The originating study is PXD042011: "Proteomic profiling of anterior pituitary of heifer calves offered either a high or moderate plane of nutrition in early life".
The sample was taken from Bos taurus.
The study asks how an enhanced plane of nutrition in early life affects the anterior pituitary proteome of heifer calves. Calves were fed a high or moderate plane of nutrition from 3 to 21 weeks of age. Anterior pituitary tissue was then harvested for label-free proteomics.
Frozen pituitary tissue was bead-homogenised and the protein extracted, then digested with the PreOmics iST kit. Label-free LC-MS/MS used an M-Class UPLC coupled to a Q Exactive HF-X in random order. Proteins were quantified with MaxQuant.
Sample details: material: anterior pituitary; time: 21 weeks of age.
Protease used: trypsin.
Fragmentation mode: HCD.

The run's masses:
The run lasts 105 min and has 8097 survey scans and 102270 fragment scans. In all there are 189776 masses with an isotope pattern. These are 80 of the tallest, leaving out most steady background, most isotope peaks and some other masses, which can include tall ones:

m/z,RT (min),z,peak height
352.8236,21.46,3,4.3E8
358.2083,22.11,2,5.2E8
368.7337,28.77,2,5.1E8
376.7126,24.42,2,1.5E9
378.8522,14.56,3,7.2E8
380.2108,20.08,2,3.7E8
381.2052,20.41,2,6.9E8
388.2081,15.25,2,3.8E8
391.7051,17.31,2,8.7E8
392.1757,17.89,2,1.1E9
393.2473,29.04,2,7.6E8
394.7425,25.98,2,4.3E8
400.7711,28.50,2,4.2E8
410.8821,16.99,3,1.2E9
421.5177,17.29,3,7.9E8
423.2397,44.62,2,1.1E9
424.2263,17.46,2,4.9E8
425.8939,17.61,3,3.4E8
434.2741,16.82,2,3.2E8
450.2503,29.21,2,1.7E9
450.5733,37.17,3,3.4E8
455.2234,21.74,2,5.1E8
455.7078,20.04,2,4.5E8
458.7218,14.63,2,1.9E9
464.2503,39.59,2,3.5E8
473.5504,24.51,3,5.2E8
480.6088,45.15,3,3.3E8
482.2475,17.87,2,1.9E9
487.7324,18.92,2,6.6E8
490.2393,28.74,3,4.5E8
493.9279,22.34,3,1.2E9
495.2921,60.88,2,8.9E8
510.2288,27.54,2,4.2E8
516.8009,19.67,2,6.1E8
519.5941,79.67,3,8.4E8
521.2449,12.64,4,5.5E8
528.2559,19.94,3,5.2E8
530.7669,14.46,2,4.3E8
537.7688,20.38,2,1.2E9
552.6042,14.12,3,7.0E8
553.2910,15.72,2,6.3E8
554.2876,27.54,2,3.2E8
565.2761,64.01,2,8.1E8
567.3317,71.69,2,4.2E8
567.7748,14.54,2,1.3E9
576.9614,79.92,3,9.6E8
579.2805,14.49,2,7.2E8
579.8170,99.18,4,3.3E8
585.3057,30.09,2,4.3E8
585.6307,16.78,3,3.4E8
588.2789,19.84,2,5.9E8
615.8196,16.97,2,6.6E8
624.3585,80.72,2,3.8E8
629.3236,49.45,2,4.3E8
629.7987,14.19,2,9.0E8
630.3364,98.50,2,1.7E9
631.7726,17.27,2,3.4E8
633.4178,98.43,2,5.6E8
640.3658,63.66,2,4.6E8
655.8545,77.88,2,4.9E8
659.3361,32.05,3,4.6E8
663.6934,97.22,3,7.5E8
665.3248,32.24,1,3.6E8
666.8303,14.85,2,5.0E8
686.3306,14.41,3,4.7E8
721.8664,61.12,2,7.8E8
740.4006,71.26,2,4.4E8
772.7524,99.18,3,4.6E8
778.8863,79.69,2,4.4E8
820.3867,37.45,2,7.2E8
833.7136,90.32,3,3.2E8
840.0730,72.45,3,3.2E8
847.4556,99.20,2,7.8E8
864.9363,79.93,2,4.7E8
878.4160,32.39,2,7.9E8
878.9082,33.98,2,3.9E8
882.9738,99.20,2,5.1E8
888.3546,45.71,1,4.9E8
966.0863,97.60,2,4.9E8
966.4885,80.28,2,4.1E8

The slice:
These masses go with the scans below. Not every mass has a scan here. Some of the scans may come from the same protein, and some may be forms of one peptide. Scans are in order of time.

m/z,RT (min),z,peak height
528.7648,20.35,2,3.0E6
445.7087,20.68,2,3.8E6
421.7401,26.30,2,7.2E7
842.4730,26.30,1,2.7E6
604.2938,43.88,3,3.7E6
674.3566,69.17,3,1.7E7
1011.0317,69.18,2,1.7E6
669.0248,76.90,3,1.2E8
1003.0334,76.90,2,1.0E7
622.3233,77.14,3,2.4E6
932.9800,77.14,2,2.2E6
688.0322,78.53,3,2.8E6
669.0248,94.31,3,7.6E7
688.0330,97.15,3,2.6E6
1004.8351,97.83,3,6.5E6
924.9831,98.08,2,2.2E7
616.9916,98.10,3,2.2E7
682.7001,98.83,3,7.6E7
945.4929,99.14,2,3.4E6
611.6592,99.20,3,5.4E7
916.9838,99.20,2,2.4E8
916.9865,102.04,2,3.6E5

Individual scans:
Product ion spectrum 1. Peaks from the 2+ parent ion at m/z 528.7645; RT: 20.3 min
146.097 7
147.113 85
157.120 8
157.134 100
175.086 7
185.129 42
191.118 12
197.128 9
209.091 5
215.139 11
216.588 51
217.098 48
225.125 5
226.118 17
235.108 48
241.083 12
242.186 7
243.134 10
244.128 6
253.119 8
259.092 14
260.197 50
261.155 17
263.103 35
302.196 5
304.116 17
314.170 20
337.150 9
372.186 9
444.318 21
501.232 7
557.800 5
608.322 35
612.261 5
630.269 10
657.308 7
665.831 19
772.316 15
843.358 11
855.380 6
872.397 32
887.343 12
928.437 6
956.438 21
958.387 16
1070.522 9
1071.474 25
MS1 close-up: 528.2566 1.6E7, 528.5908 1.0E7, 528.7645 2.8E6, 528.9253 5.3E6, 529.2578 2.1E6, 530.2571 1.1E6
Proposed peptide: AIEIEEE[Dehydrated]NK
Probability correct: 80%
Could also be: AIEIEE[Dehydrated]ENK (5%)
Protein: Prolactin (PRL, P01239)
Identified fragments (first sequence): y1 = 147.113, a2 = 157.134, b2 = 185.129, y2-NH3 = 244.128, y2 = 261.155, b3 = 314.170, y3 = 372.186, y4 = 501.232, y5-H2O = 612.261, y5 = 630.269, y7-NH3 = 855.380, y7 = 872.397

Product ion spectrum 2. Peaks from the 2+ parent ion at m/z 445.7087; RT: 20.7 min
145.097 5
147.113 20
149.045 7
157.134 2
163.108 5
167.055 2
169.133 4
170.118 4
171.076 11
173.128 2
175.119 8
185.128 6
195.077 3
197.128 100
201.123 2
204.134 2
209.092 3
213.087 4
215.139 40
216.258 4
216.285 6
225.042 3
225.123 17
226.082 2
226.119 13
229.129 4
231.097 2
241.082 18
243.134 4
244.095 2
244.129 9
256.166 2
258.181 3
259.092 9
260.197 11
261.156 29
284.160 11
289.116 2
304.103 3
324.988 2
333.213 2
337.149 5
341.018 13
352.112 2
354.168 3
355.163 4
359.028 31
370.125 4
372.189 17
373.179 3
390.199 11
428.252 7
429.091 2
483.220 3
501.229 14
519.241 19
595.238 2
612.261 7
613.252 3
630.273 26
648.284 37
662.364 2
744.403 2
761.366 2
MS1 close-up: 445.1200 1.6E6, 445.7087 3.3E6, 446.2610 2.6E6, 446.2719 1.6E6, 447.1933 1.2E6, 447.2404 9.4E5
Proposed peptide: EIEEENK
Probability correct: 99%
Protein: Prolactin (PRL, P01239)
Identified fragments: y1 = 147.113, a2 = 215.139, b2-H2O = 225.123, int EN-H2O = 226.082, int EE-CO = 231.097, int EE-H2O = 241.082, b2 = 243.134, int EN = 244.095, y2-NH3 = 244.129, int EE = 259.092, y2 = 261.156, b3-H2O = 354.168, y3-H2O = 372.189, y3 = 390.199, y4-H2O = 501.229, y4 = 519.241, y5 = 648.284, y6 = 761.366

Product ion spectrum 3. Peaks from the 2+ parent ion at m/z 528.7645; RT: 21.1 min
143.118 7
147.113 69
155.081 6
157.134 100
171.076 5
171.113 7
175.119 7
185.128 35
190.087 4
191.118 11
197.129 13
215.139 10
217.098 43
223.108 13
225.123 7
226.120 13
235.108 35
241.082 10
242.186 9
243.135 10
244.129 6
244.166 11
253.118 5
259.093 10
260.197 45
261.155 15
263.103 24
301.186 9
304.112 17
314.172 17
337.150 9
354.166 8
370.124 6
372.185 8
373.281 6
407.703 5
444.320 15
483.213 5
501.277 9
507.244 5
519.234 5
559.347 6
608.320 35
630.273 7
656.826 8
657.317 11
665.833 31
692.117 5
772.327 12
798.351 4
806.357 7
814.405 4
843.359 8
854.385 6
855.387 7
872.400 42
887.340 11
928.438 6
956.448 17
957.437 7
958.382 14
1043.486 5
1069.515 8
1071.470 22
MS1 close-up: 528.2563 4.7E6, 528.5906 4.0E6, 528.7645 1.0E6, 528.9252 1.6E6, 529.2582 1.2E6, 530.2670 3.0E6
Proposed peptide: AIEIEEE[Dehydrated]NK
Probability correct: 55%
Could also be: AIEIE[Dehydrated]EENK (20%); AIEIEE[Dehydrated]ENK (10%)
Protein: Prolactin (PRL, P01239)
Identified fragments (first sequence): y1 = 147.113, a2 = 157.134, b2 = 185.128, y2-NH3 = 244.129, y2 = 261.155, b3 = 314.172, int EEE[Dehydrated] = 370.124, y3 = 372.185, y5 = 630.273, y7-H2O = 854.385, y7 = 872.400

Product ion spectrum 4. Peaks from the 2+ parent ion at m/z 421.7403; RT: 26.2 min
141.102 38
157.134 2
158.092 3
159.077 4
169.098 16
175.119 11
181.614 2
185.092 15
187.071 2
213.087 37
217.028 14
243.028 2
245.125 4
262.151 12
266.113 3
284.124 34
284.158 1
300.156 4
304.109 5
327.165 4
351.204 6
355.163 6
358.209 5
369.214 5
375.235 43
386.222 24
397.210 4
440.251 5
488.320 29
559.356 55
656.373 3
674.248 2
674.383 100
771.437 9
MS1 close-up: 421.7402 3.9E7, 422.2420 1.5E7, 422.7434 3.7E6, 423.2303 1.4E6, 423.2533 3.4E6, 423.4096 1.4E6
Proposed peptide: APDAILSR
Probability correct: 99%
Protein: Prolactin (PRL, P01239)
Identified fragments: a2 = 141.102, y1-NH3 = 158.092, int DA-CO = 159.077, b2 = 169.098, y1 = 175.119, int PD-CO = 185.092, int DA = 187.071, int PD = 213.087, y2-NH3 = 245.125, y2 = 262.151, b3-H2O = 266.113, b3 = 284.124, int DAI = 300.156, a4 = 327.165, b4 = 355.163, y3-NH3 = 358.209, y3 = 375.235, y7++ = 386.222, int PDAI = 397.210, y4 = 488.320, y5 = 559.356, y6-H2O = 656.373, y6 = 674.383, y7 = 771.437

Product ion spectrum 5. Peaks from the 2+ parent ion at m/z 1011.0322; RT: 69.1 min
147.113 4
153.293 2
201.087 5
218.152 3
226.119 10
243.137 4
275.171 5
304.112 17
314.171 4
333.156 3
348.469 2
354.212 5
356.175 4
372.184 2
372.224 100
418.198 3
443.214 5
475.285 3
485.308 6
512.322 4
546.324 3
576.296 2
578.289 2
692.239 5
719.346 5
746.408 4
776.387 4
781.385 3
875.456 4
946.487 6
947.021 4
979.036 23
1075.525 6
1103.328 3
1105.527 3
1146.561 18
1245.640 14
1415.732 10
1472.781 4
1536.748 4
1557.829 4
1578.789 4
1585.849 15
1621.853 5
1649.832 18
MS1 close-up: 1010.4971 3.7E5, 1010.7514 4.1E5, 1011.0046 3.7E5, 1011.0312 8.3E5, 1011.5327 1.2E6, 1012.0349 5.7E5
Proposed peptide: RLLEGM[Oxidation]EM[Oxidation]IFGQVIPGAK
Probability correct: 90%
Protein: Prolactin (PRL, P01239)
Identified fragments: y1 = 147.113, y2 = 218.152, int PGA = 226.119, y3 = 275.171, int FGQ = 333.156, y4-H2O = 354.212, y4 = 372.224, y5 = 485.308, b4 = 512.322, b12++ = 719.346, precursor-CH4SO++ = 979.036, b9 = 1105.527, b13 = 1536.748, b14-CH4SO = 1585.849, a14 = 1621.853, b14 = 1649.832
Further peaks fit a co-eluting peptide: AELEYGLVAEAEAEAAEKK, charge 2, m/z 1011.01; its peaks: b2 = 201.087, b3 = 314.171, b4 = 443.214, y4 = 475.285, y5 = 546.324, y7 = 746.408, b7 = 776.387, b8 = 875.456, b9 = 946.487, b10 = 1075.525, b11 = 1146.561, y12 = 1245.640, y14 = 1415.732

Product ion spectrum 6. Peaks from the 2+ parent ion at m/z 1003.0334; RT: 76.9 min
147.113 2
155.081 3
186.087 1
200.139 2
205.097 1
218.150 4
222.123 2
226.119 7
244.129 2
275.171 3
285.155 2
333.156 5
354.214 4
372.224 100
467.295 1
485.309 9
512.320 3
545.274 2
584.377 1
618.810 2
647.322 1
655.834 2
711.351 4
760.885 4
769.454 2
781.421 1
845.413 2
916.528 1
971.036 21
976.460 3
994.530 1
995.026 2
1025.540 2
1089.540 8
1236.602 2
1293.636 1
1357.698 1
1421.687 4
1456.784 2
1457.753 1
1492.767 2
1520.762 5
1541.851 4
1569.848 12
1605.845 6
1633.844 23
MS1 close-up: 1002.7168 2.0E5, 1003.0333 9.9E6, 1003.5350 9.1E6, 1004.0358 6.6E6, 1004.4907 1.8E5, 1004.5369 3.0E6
Compared with scan 5, the neutral mass is about 16.00 Da lighter. Shared peaks include scan 5's b4, y1, y2, y3, y4 and y5. Moved by the same mass, divided by the ion's charge: scan 5's b9 to 1089.540, b12++ to 711.351, b13 to 1520.762, b14 to 1633.844.
Proposed peptide: RLLEGM[Oxidation]EMIFGQVIPGAK
Probability correct: 95%
Could also be: RLLEGMEM[Oxidation]IFGQVIPGAK (5%)
Protein: Prolactin (PRL, P01239)
Identified fragments (first sequence): y1 = 147.113, int PG = 155.081, int GQ = 186.087, y2-H2O = 200.139, int FG = 205.097, y2 = 218.150, int PGA = 226.119, y3 = 275.171, int GQV = 285.155, int FGQ = 333.156, y4-H2O = 354.214, y4 = 372.224, y5 = 485.309, b4 = 512.320, b9++ = 545.274, y6 = 584.377, b10++ = 618.810, b11++ = 647.322, b12++ = 711.351, b13++ = 760.885, y8 = 769.454, b7-CH4SO = 781.421, b7 = 845.413, y9 = 916.528, precursor-CH4SO++ = 971.036, b8 = 976.460, precursor-NH3++ = 994.530, precursor-NH3++ isotope = 995.026, b9-CH4SO = 1025.540, b9 = 1089.540, b10 = 1236.602, b11 = 1293.636, b12-CH4SO = 1357.698, b12 = 1421.687, a13 = 1492.767, b13 = 1520.762, b14-CH4SO = 1569.848, a14 = 1605.845, b14 = 1633.844

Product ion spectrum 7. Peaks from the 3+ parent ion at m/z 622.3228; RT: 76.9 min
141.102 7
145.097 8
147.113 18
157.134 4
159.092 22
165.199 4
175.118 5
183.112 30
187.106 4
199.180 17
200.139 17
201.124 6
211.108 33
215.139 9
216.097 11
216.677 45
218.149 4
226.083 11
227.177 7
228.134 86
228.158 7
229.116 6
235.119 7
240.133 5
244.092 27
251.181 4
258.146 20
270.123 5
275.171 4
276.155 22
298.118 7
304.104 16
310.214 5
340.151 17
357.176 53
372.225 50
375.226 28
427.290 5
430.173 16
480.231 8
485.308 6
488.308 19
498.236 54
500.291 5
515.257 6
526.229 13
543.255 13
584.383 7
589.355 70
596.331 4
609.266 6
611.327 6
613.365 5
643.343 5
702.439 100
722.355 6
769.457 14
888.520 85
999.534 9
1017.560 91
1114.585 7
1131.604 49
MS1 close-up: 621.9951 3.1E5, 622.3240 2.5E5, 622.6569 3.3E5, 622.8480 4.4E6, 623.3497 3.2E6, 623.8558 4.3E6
Relative to scan 6, this peptide measures about 140.11 Da lighter. Shared peaks include that scan's y1, y2, y3, y4, y5, y6 and y8.
Proposed peptide: LLEGM[Oxidation]EM[Oxidation]IFGQVIPGAK
Probability correct: 90%
Protein: Prolactin (PRL, P01239)
Identified fragments: y1 = 147.113, a2 = 199.180, y2-H2O = 200.139, y2-NH3 = 201.124, y2 = 218.149, b2 = 227.177, y3-NH3 = 258.146, y3 = 275.171, y4 = 372.225, y5 = 485.308, y6 = 584.383, y8 = 769.457

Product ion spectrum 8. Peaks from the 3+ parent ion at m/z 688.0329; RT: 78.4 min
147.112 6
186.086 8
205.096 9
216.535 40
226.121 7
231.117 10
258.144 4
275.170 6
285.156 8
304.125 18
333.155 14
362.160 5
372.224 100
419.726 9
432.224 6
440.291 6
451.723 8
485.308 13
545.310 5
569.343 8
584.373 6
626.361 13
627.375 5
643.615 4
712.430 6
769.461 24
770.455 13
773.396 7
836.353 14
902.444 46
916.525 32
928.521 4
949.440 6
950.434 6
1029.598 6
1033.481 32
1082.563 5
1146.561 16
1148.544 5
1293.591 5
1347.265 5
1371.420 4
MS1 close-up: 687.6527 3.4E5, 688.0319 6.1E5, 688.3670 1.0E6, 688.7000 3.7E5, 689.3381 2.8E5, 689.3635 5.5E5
Against scan 5, the neutral mass is about 41.03 Da heavier. Shared peaks include that scan's y1, y3, y4 and y5. Shifted by that mass: that scan's b9 to 1146.561.
Proposed peptide: [Carbamidomethyl]-RLLEGM[Oxidation]EMIFGQVIPGAK
Probability correct: 70%
Protein: Prolactin (PRL, P01239), if the peptide is right
Identified fragments: y1 = 147.112, int GQ = 186.086, int FG = 205.096, y3-NH3 = 258.144, y3 = 275.170, int GQV = 285.156, int FGQ = 333.155, y4 = 372.224, int FGQV = 432.224, b3 = 440.291, b7++ = 451.723, y5 = 485.308, b4 = 569.343, y6 = 584.373, b5 = 626.361, y7 = 712.430, y8 = 769.461, b6 = 773.396, b7 = 902.444, y9 = 916.525, y10 = 1029.598, b8 = 1033.481, b9-CH4SO = 1082.563, b9 = 1146.561

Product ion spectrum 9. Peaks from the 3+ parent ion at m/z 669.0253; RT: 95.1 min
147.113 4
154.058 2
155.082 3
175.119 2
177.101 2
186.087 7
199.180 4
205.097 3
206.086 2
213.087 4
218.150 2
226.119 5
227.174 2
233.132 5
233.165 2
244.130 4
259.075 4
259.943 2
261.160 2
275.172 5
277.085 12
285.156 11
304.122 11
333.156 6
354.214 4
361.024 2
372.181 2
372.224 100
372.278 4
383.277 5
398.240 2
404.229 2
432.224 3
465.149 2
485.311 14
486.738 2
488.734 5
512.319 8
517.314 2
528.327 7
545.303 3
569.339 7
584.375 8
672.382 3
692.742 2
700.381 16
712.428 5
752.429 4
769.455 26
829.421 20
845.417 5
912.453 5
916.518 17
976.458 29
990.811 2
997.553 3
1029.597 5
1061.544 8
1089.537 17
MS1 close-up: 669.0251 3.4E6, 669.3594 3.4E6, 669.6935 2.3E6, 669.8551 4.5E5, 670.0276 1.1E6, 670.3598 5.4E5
Same neutral mass as scan 6, at another charge, but 18 min later. A modification may sit on another residue here, which would move the fragments between the two sites. Shared peaks include that scan's y1, y2, y3, y4, y5, y6, y8 and y9.
Proposed peptide: RLLEGMEM[Oxidation]IFGQVIPGAK
Probability correct: 95%
Could also be: RLLEGM[Oxidation]EMIFGQVIPGAK (5%)
Protein: Prolactin (PRL, P01239)
Identified fragments (first sequence): y1 = 147.113, int PG = 155.082, int FG-CO = 177.101, int GQ = 186.087, int LL-CO = 199.180, int FG = 205.097, y2 = 218.150, int PGA = 226.119, int LL = 227.174, int IF-CO = 233.165, int EM[Oxidation]-H2O = 259.075, int IF = 261.160, y3 = 275.172, int EM[Oxidation] = 277.085, int GQV = 285.156, int FGQ = 333.156, y4-H2O = 354.214, y4 = 372.224, b3 = 383.277, int GQVI = 398.240, int FGQV = 432.224, int GMEM[Oxidation] = 465.149, y5 = 485.311, b8++ = 488.734, b4 = 512.319, b5 = 569.339, y6 = 584.375, a6 = 672.382, b6 = 700.381, y7 = 712.428, y8-NH3 = 752.429, y8 = 769.455, b7 = 829.421, b8-CH4SO = 912.453, y9 = 916.518, b8 = 976.458, y10 = 1029.597, a9 = 1061.544, b9 = 1089.537

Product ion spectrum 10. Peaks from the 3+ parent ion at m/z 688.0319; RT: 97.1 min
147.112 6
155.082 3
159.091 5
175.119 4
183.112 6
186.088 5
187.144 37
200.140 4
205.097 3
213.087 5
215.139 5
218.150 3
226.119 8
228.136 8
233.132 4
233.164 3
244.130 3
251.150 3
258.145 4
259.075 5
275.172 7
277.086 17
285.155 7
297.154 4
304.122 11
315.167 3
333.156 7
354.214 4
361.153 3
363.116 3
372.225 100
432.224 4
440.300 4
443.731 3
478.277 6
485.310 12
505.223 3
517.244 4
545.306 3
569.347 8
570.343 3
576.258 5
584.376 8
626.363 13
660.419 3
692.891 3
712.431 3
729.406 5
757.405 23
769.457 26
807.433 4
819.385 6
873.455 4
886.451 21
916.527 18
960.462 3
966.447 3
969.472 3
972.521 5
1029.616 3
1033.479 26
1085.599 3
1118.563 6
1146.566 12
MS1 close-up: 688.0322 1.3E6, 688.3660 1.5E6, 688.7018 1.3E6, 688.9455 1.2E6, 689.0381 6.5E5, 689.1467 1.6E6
Compared with scan 5, the neutral mass is about 41.02 Da heavier. The peaks in common include that scan's y1, y2, y3, y4 and y5. Moved by the same mass: that scan's b9 to 1146.566.
Proposed peptide: [Carbamidomethyl]-RLLEGMEM[Oxidation]IFGQVIPGAK
Probability correct: 70%
Protein: Prolactin (PRL, P01239), if the peptide is right
Identified fragments: y1 = 147.112, int PG = 155.082, int GQ = 186.088, y2-H2O = 200.140, int FG = 205.097, y2 = 218.150, int PGA = 226.119, int QV = 228.136, y3-NH3 = 258.145, int EM[Oxidation]-H2O = 259.075, y3 = 275.172, int EM[Oxidation] = 277.086, int GQV = 285.155, int FGQ = 333.156, y4-H2O = 354.214, y4 = 372.225, int FGQV = 432.224, b3 = 440.300, b7++ = 443.731, y5 = 485.310, b8++ = 517.244, b4 = 569.347, y6 = 584.376, b5 = 626.363, y7 = 712.431, a6 = 729.406, b6 = 757.405, y8 = 769.457, b7 = 886.451, y9 = 916.527, y10 = 1029.616, b8 = 1033.479, b9 = 1146.566

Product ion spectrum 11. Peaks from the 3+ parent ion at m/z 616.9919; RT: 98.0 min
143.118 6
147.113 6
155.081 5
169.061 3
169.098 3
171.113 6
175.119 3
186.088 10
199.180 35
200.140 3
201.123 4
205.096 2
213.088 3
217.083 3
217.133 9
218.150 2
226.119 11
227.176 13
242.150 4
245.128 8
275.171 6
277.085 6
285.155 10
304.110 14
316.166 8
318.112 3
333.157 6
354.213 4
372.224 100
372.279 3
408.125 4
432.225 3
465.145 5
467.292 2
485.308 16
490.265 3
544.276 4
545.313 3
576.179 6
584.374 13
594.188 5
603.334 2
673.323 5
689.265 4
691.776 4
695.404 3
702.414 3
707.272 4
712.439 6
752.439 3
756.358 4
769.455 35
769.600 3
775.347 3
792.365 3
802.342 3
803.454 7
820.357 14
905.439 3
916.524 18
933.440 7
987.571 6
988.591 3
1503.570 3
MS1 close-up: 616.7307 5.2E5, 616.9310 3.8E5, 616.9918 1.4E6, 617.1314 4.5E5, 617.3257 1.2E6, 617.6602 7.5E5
Against scan 7, this peptide measures about 15.99 Da lighter. Recurring here: scan 7's b2, y1, y2, y3, y4, y5, y6 and y8.
Proposed peptide: LLEGMEM[Oxidation]IFGQVIPGAK
Probability correct: 98%
Protein: Prolactin (PRL, P01239)
Identified fragments: y1 = 147.113, int PG = 155.081, int GQ = 186.088, a2 = 199.180, y2-H2O = 200.140, y2-NH3 = 201.123, int FG = 205.096, y2 = 218.150, int PGA = 226.119, b2 = 227.176, y3 = 275.171, int EM[Oxidation] = 277.085, int GQV = 285.155, int EGM = 318.112, int FGQ = 333.157, y4-H2O = 354.213, y4 = 372.224, int MEM[Oxidation] = 408.125, int FGQV = 432.225, int GMEM[Oxidation] = 465.145, y5 = 485.308, b5 = 544.276, y6 = 584.374, b6 = 673.323, y7-NH3 = 695.404, y7 = 712.439, b7-CH4SO = 756.358, y8 = 769.455, a7 = 792.365, b7-H2O = 802.342, b7 = 820.357, y9 = 916.524, b8 = 933.440

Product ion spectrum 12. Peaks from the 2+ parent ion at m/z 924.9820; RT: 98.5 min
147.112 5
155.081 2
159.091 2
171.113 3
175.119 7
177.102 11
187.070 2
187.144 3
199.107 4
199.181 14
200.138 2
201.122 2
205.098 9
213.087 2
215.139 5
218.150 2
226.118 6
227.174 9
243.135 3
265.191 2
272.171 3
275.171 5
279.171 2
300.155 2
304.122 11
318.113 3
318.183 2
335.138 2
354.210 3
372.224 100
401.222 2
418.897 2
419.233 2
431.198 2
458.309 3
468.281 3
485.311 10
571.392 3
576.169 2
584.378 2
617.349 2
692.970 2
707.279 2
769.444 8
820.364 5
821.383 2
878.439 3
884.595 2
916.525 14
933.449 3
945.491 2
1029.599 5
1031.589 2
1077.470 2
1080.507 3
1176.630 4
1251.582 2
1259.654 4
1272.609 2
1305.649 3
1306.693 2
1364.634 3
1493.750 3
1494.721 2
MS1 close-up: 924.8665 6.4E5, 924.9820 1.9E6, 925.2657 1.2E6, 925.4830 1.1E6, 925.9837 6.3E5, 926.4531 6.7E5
The same neutral mass as scan 11, in a different charge state and at about the same time. The peaks in common include that scan's y1, y2, y3, y4, y5, y6, y8 and y9.
Proposed peptide: LLEGMEM[Oxidation]IFGQVIPGAK
Probability correct: 90%
Could also be: LLEGM[Oxidation]EMIFGQVIPGAK (5%)
Protein: Prolactin (PRL, P01239)
Identified fragments (first sequence): y1 = 147.112, int PG = 155.081, int FG-CO = 177.102, int EG = 187.070, a2 = 199.181, y2-H2O = 200.138, y2-NH3 = 201.122, int FG = 205.098, int LE-CO = 215.139, y2 = 218.150, int PGA = 226.118, b2 = 227.174, int LE = 243.135, y3 = 275.171, int LEG = 300.155, int EGM = 318.113, int IFG = 318.183, y4-H2O = 354.210, y4 = 372.224, int LEGM = 431.198, y5-NH3 = 468.281, y5 = 485.311, y6 = 584.378, y8 = 769.444, b7 = 820.364, y9 = 916.525, b8 = 933.449, y10 = 1029.599, b9 = 1080.507, y11 = 1176.630, b12 = 1364.634, y14 = 1493.750

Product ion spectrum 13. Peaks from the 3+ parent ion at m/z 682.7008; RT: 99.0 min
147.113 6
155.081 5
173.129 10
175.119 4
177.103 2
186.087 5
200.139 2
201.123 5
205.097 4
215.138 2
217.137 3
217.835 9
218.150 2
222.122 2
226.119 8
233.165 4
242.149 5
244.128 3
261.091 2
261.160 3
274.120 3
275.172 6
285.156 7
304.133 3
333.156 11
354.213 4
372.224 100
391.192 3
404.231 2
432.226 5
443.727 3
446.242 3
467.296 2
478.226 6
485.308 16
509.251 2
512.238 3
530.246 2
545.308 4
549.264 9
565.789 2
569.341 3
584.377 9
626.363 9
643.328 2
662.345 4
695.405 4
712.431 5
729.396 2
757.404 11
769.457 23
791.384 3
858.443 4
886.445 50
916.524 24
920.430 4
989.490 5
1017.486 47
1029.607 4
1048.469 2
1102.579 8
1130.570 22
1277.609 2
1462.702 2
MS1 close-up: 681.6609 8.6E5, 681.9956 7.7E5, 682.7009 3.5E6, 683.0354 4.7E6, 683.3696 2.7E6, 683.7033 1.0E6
Compared with scan 5, the neutral mass is about 25.03 Da heavier. The peaks in common include that scan's y1, y2, y3, y4 and y5. Shifted by that mass: scan 5's b9 to 1130.570.
Proposed peptide: [Carbamidomethyl]-RLLEGMEMIFGQVIPGAK
Probability correct: 60%
Protein: Prolactin (PRL, P01239), if the peptide is right
Identified fragments: y1 = 147.113, int PG = 155.081, int FG-CO = 177.103, int GQ = 186.087, y2-H2O = 200.139, y2-NH3 = 201.123, int FG = 205.097, y2 = 218.150, int PGA = 226.119, int IF-CO = 233.165, int ME = 261.091, int IF = 261.160, y3 = 275.172, int GQV = 285.156, int FGQ = 333.156, y4-H2O = 354.213, y4 = 372.224, int FGQV = 432.226, b7++ = 443.727, int IFGQ = 446.242, y5 = 485.308, b8++ = 509.251, b9++ = 565.789, b4 = 569.341, y6 = 584.377, b5 = 626.363, y7-NH3 = 695.405, y7 = 712.431, b6 = 757.404, y8 = 769.457, b7 = 886.445, y9 = 916.524, a8 = 989.490, b8 = 1017.486, y10 = 1029.607, a9 = 1102.579, b9 = 1130.570

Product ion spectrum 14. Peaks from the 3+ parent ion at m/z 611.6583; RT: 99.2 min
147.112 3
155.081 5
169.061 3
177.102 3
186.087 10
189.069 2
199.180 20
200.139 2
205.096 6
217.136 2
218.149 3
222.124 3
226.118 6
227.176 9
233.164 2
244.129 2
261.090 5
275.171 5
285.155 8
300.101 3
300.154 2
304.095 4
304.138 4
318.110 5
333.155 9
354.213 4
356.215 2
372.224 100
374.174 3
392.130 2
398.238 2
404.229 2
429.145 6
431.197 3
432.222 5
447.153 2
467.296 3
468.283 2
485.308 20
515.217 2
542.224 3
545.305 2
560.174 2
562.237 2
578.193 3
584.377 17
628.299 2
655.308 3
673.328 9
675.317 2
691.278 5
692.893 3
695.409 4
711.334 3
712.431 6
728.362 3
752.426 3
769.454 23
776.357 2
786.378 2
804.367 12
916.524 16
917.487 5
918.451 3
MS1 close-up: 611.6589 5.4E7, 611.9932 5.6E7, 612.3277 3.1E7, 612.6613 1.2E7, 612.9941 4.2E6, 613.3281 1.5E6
Against scan 12, this peptide measures about 16.00 Da lighter. Recurring here: that scan's y1, y2, y3, y4, y5, y6, y8 and y9. Moved by the same mass: scan 12's b7 to 804.367.
Proposed peptide: LLEGMEMIFGQVIPGAK
Probability correct: 99%
Protein: Prolactin (PRL, P01239)
Identified fragments: y1 = 147.112, int PG = 155.081, int FG-CO = 177.102, int GQ = 186.087, int GM = 189.069, a2 = 199.180, y2-H2O = 200.139, int FG = 205.096, y2 = 218.149, int PGA = 226.118, b2 = 227.176, int ME = 261.090, y3 = 275.171, int GQV = 285.155, int EGM-H2O = 300.101, int LEG = 300.154, int EGM = 318.110, int FGQ = 333.155, y4-H2O = 354.213, b3 = 356.215, y4 = 372.224, int EMI = 374.174, int MEM = 392.130, int GQVI = 398.238, int LEGM = 431.197, int FGQV = 432.222, int EGME = 447.153, y5-NH3 = 468.283, y5 = 485.308, y6 = 584.377, b6-H2O = 655.308, b6 = 673.328, y7-NH3 = 695.409, y7 = 712.431, y8-NH3 = 752.426, y8 = 769.454, b7 = 804.367, y9 = 916.524

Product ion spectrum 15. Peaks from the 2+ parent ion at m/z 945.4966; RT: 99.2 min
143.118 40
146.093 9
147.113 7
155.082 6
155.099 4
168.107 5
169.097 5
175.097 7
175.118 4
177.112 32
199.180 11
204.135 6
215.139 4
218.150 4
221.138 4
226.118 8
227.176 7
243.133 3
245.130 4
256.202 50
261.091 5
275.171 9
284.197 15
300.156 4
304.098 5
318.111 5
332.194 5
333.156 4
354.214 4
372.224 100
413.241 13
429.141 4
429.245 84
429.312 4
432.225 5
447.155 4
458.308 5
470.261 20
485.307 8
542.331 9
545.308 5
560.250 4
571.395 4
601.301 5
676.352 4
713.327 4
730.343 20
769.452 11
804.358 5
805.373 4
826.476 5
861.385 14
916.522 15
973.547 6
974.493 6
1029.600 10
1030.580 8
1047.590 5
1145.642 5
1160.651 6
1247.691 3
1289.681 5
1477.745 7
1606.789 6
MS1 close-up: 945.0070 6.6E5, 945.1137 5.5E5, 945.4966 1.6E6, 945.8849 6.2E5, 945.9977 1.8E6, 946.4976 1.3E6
Relative to scan 14, the neutral mass is about 57.03 Da heavier. The peaks in common include that scan's y1, y2, y3, y4, y5, y8 and y9. Moved by the same mass: scan 14's b2 to 284.197, b3 to 413.241, b6 to 730.343, b7 to 861.385.
Proposed peptide: [Carbamidomethyl]-LLEGMEMIFGQVIPGAK
Probability correct: 75%
Protein: Prolactin (PRL, P01239), if the peptide is right
Identified fragments: a1 = 143.118, y1 = 147.113, int PG = 155.082, int LE-CO = 215.139, y2 = 218.150, int PGA = 226.118, int LE = 243.133, int MI = 245.130, a2 = 256.202, int ME = 261.091, y3 = 275.171, b2 = 284.197, int LEG = 300.156, int EGM = 318.111, int FGQ = 333.156, y4-H2O = 354.214, y4 = 372.224, b3 = 413.241, int FGQV = 432.225, int EGME = 447.155, b4 = 470.261, y5 = 485.307, b5 = 601.301, b6 = 730.343, y8 = 769.452, b7 = 861.385, y9 = 916.522, y10 = 1029.600, y11 = 1160.651, y12 = 1289.681, y14 = 1477.745, y15 = 1606.789

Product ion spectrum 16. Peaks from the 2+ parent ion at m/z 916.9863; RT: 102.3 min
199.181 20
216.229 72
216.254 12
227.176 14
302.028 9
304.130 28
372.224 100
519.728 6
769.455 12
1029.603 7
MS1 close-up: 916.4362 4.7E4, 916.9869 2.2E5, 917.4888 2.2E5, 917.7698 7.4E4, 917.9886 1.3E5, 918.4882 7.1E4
The same neutral mass as scan 14, at another charge, but 3 min later. The peaks in common include that scan's b2, y4 and y8.
Proposed peptide: LLEGMEMIFGQVIPGAK
Probability correct: 90%
Protein: Prolactin (PRL, P01239)
Identified fragments: a2 = 199.181, b2 = 227.176, y4 = 372.224, y8 = 769.455, y10 = 1029.603

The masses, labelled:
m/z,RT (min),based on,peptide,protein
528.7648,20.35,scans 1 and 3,AIEIEEE[Dehydrated]NK (site uncertain),PRL
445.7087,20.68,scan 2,EIEEENK,PRL
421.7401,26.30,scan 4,APDAILSR,PRL
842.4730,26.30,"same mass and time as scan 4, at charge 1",APDAILSR,PRL
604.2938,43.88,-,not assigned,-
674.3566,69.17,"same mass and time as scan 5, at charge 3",RLLEGM[Oxidation]EM[Oxidation]IFGQVIPGAK,PRL
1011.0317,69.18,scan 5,RLLEGM[Oxidation]EM[Oxidation]IFGQVIPGAK,PRL
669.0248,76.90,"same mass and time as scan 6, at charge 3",RLLEGM[Oxidation]EMIFGQVIPGAK (site uncertain),PRL
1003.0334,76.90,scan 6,RLLEGM[Oxidation]EMIFGQVIPGAK (site uncertain),PRL
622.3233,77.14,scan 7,LLEGM[Oxidation]EM[Oxidation]IFGQVIPGAK,PRL
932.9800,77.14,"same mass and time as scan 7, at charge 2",LLEGM[Oxidation]EM[Oxidation]IFGQVIPGAK,PRL
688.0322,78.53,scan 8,[Carbamidomethyl]-RLLEGM[Oxidation]EMIFGQVIPGAK (uncertain),"PRL, if the peptide is right"
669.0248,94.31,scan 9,RLLEGMEM[Oxidation]IFGQVIPGAK (site uncertain),PRL
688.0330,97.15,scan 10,[Carbamidomethyl]-RLLEGMEM[Oxidation]IFGQVIPGAK (uncertain),"PRL, if the peptide is right"
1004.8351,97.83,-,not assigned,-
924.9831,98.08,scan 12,LLEGMEM[Oxidation]IFGQVIPGAK (site uncertain),PRL
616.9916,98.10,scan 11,LLEGMEM[Oxidation]IFGQVIPGAK,PRL
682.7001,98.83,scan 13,[Carbamidomethyl]-RLLEGMEMIFGQVIPGAK (uncertain),"PRL, if the peptide is right"
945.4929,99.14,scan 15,[Carbamidomethyl]-LLEGMEMIFGQVIPGAK (uncertain),"PRL, if the peptide is right"
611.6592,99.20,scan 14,LLEGMEMIFGQVIPGAK,PRL
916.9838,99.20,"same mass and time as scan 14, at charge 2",LLEGMEMIFGQVIPGAK,PRL
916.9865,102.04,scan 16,LLEGMEMIFGQVIPGAK,PRL

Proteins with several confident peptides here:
- Scans 1, 2, 3, 4, 5, 6, 7, 9, 11, 12, 14 and 16: 5 peptides of Prolactin (PRL, P01239). These scans cover residues 138-172 of its 229 residues. Scans 8, 10, 13 and 15 may belong here too.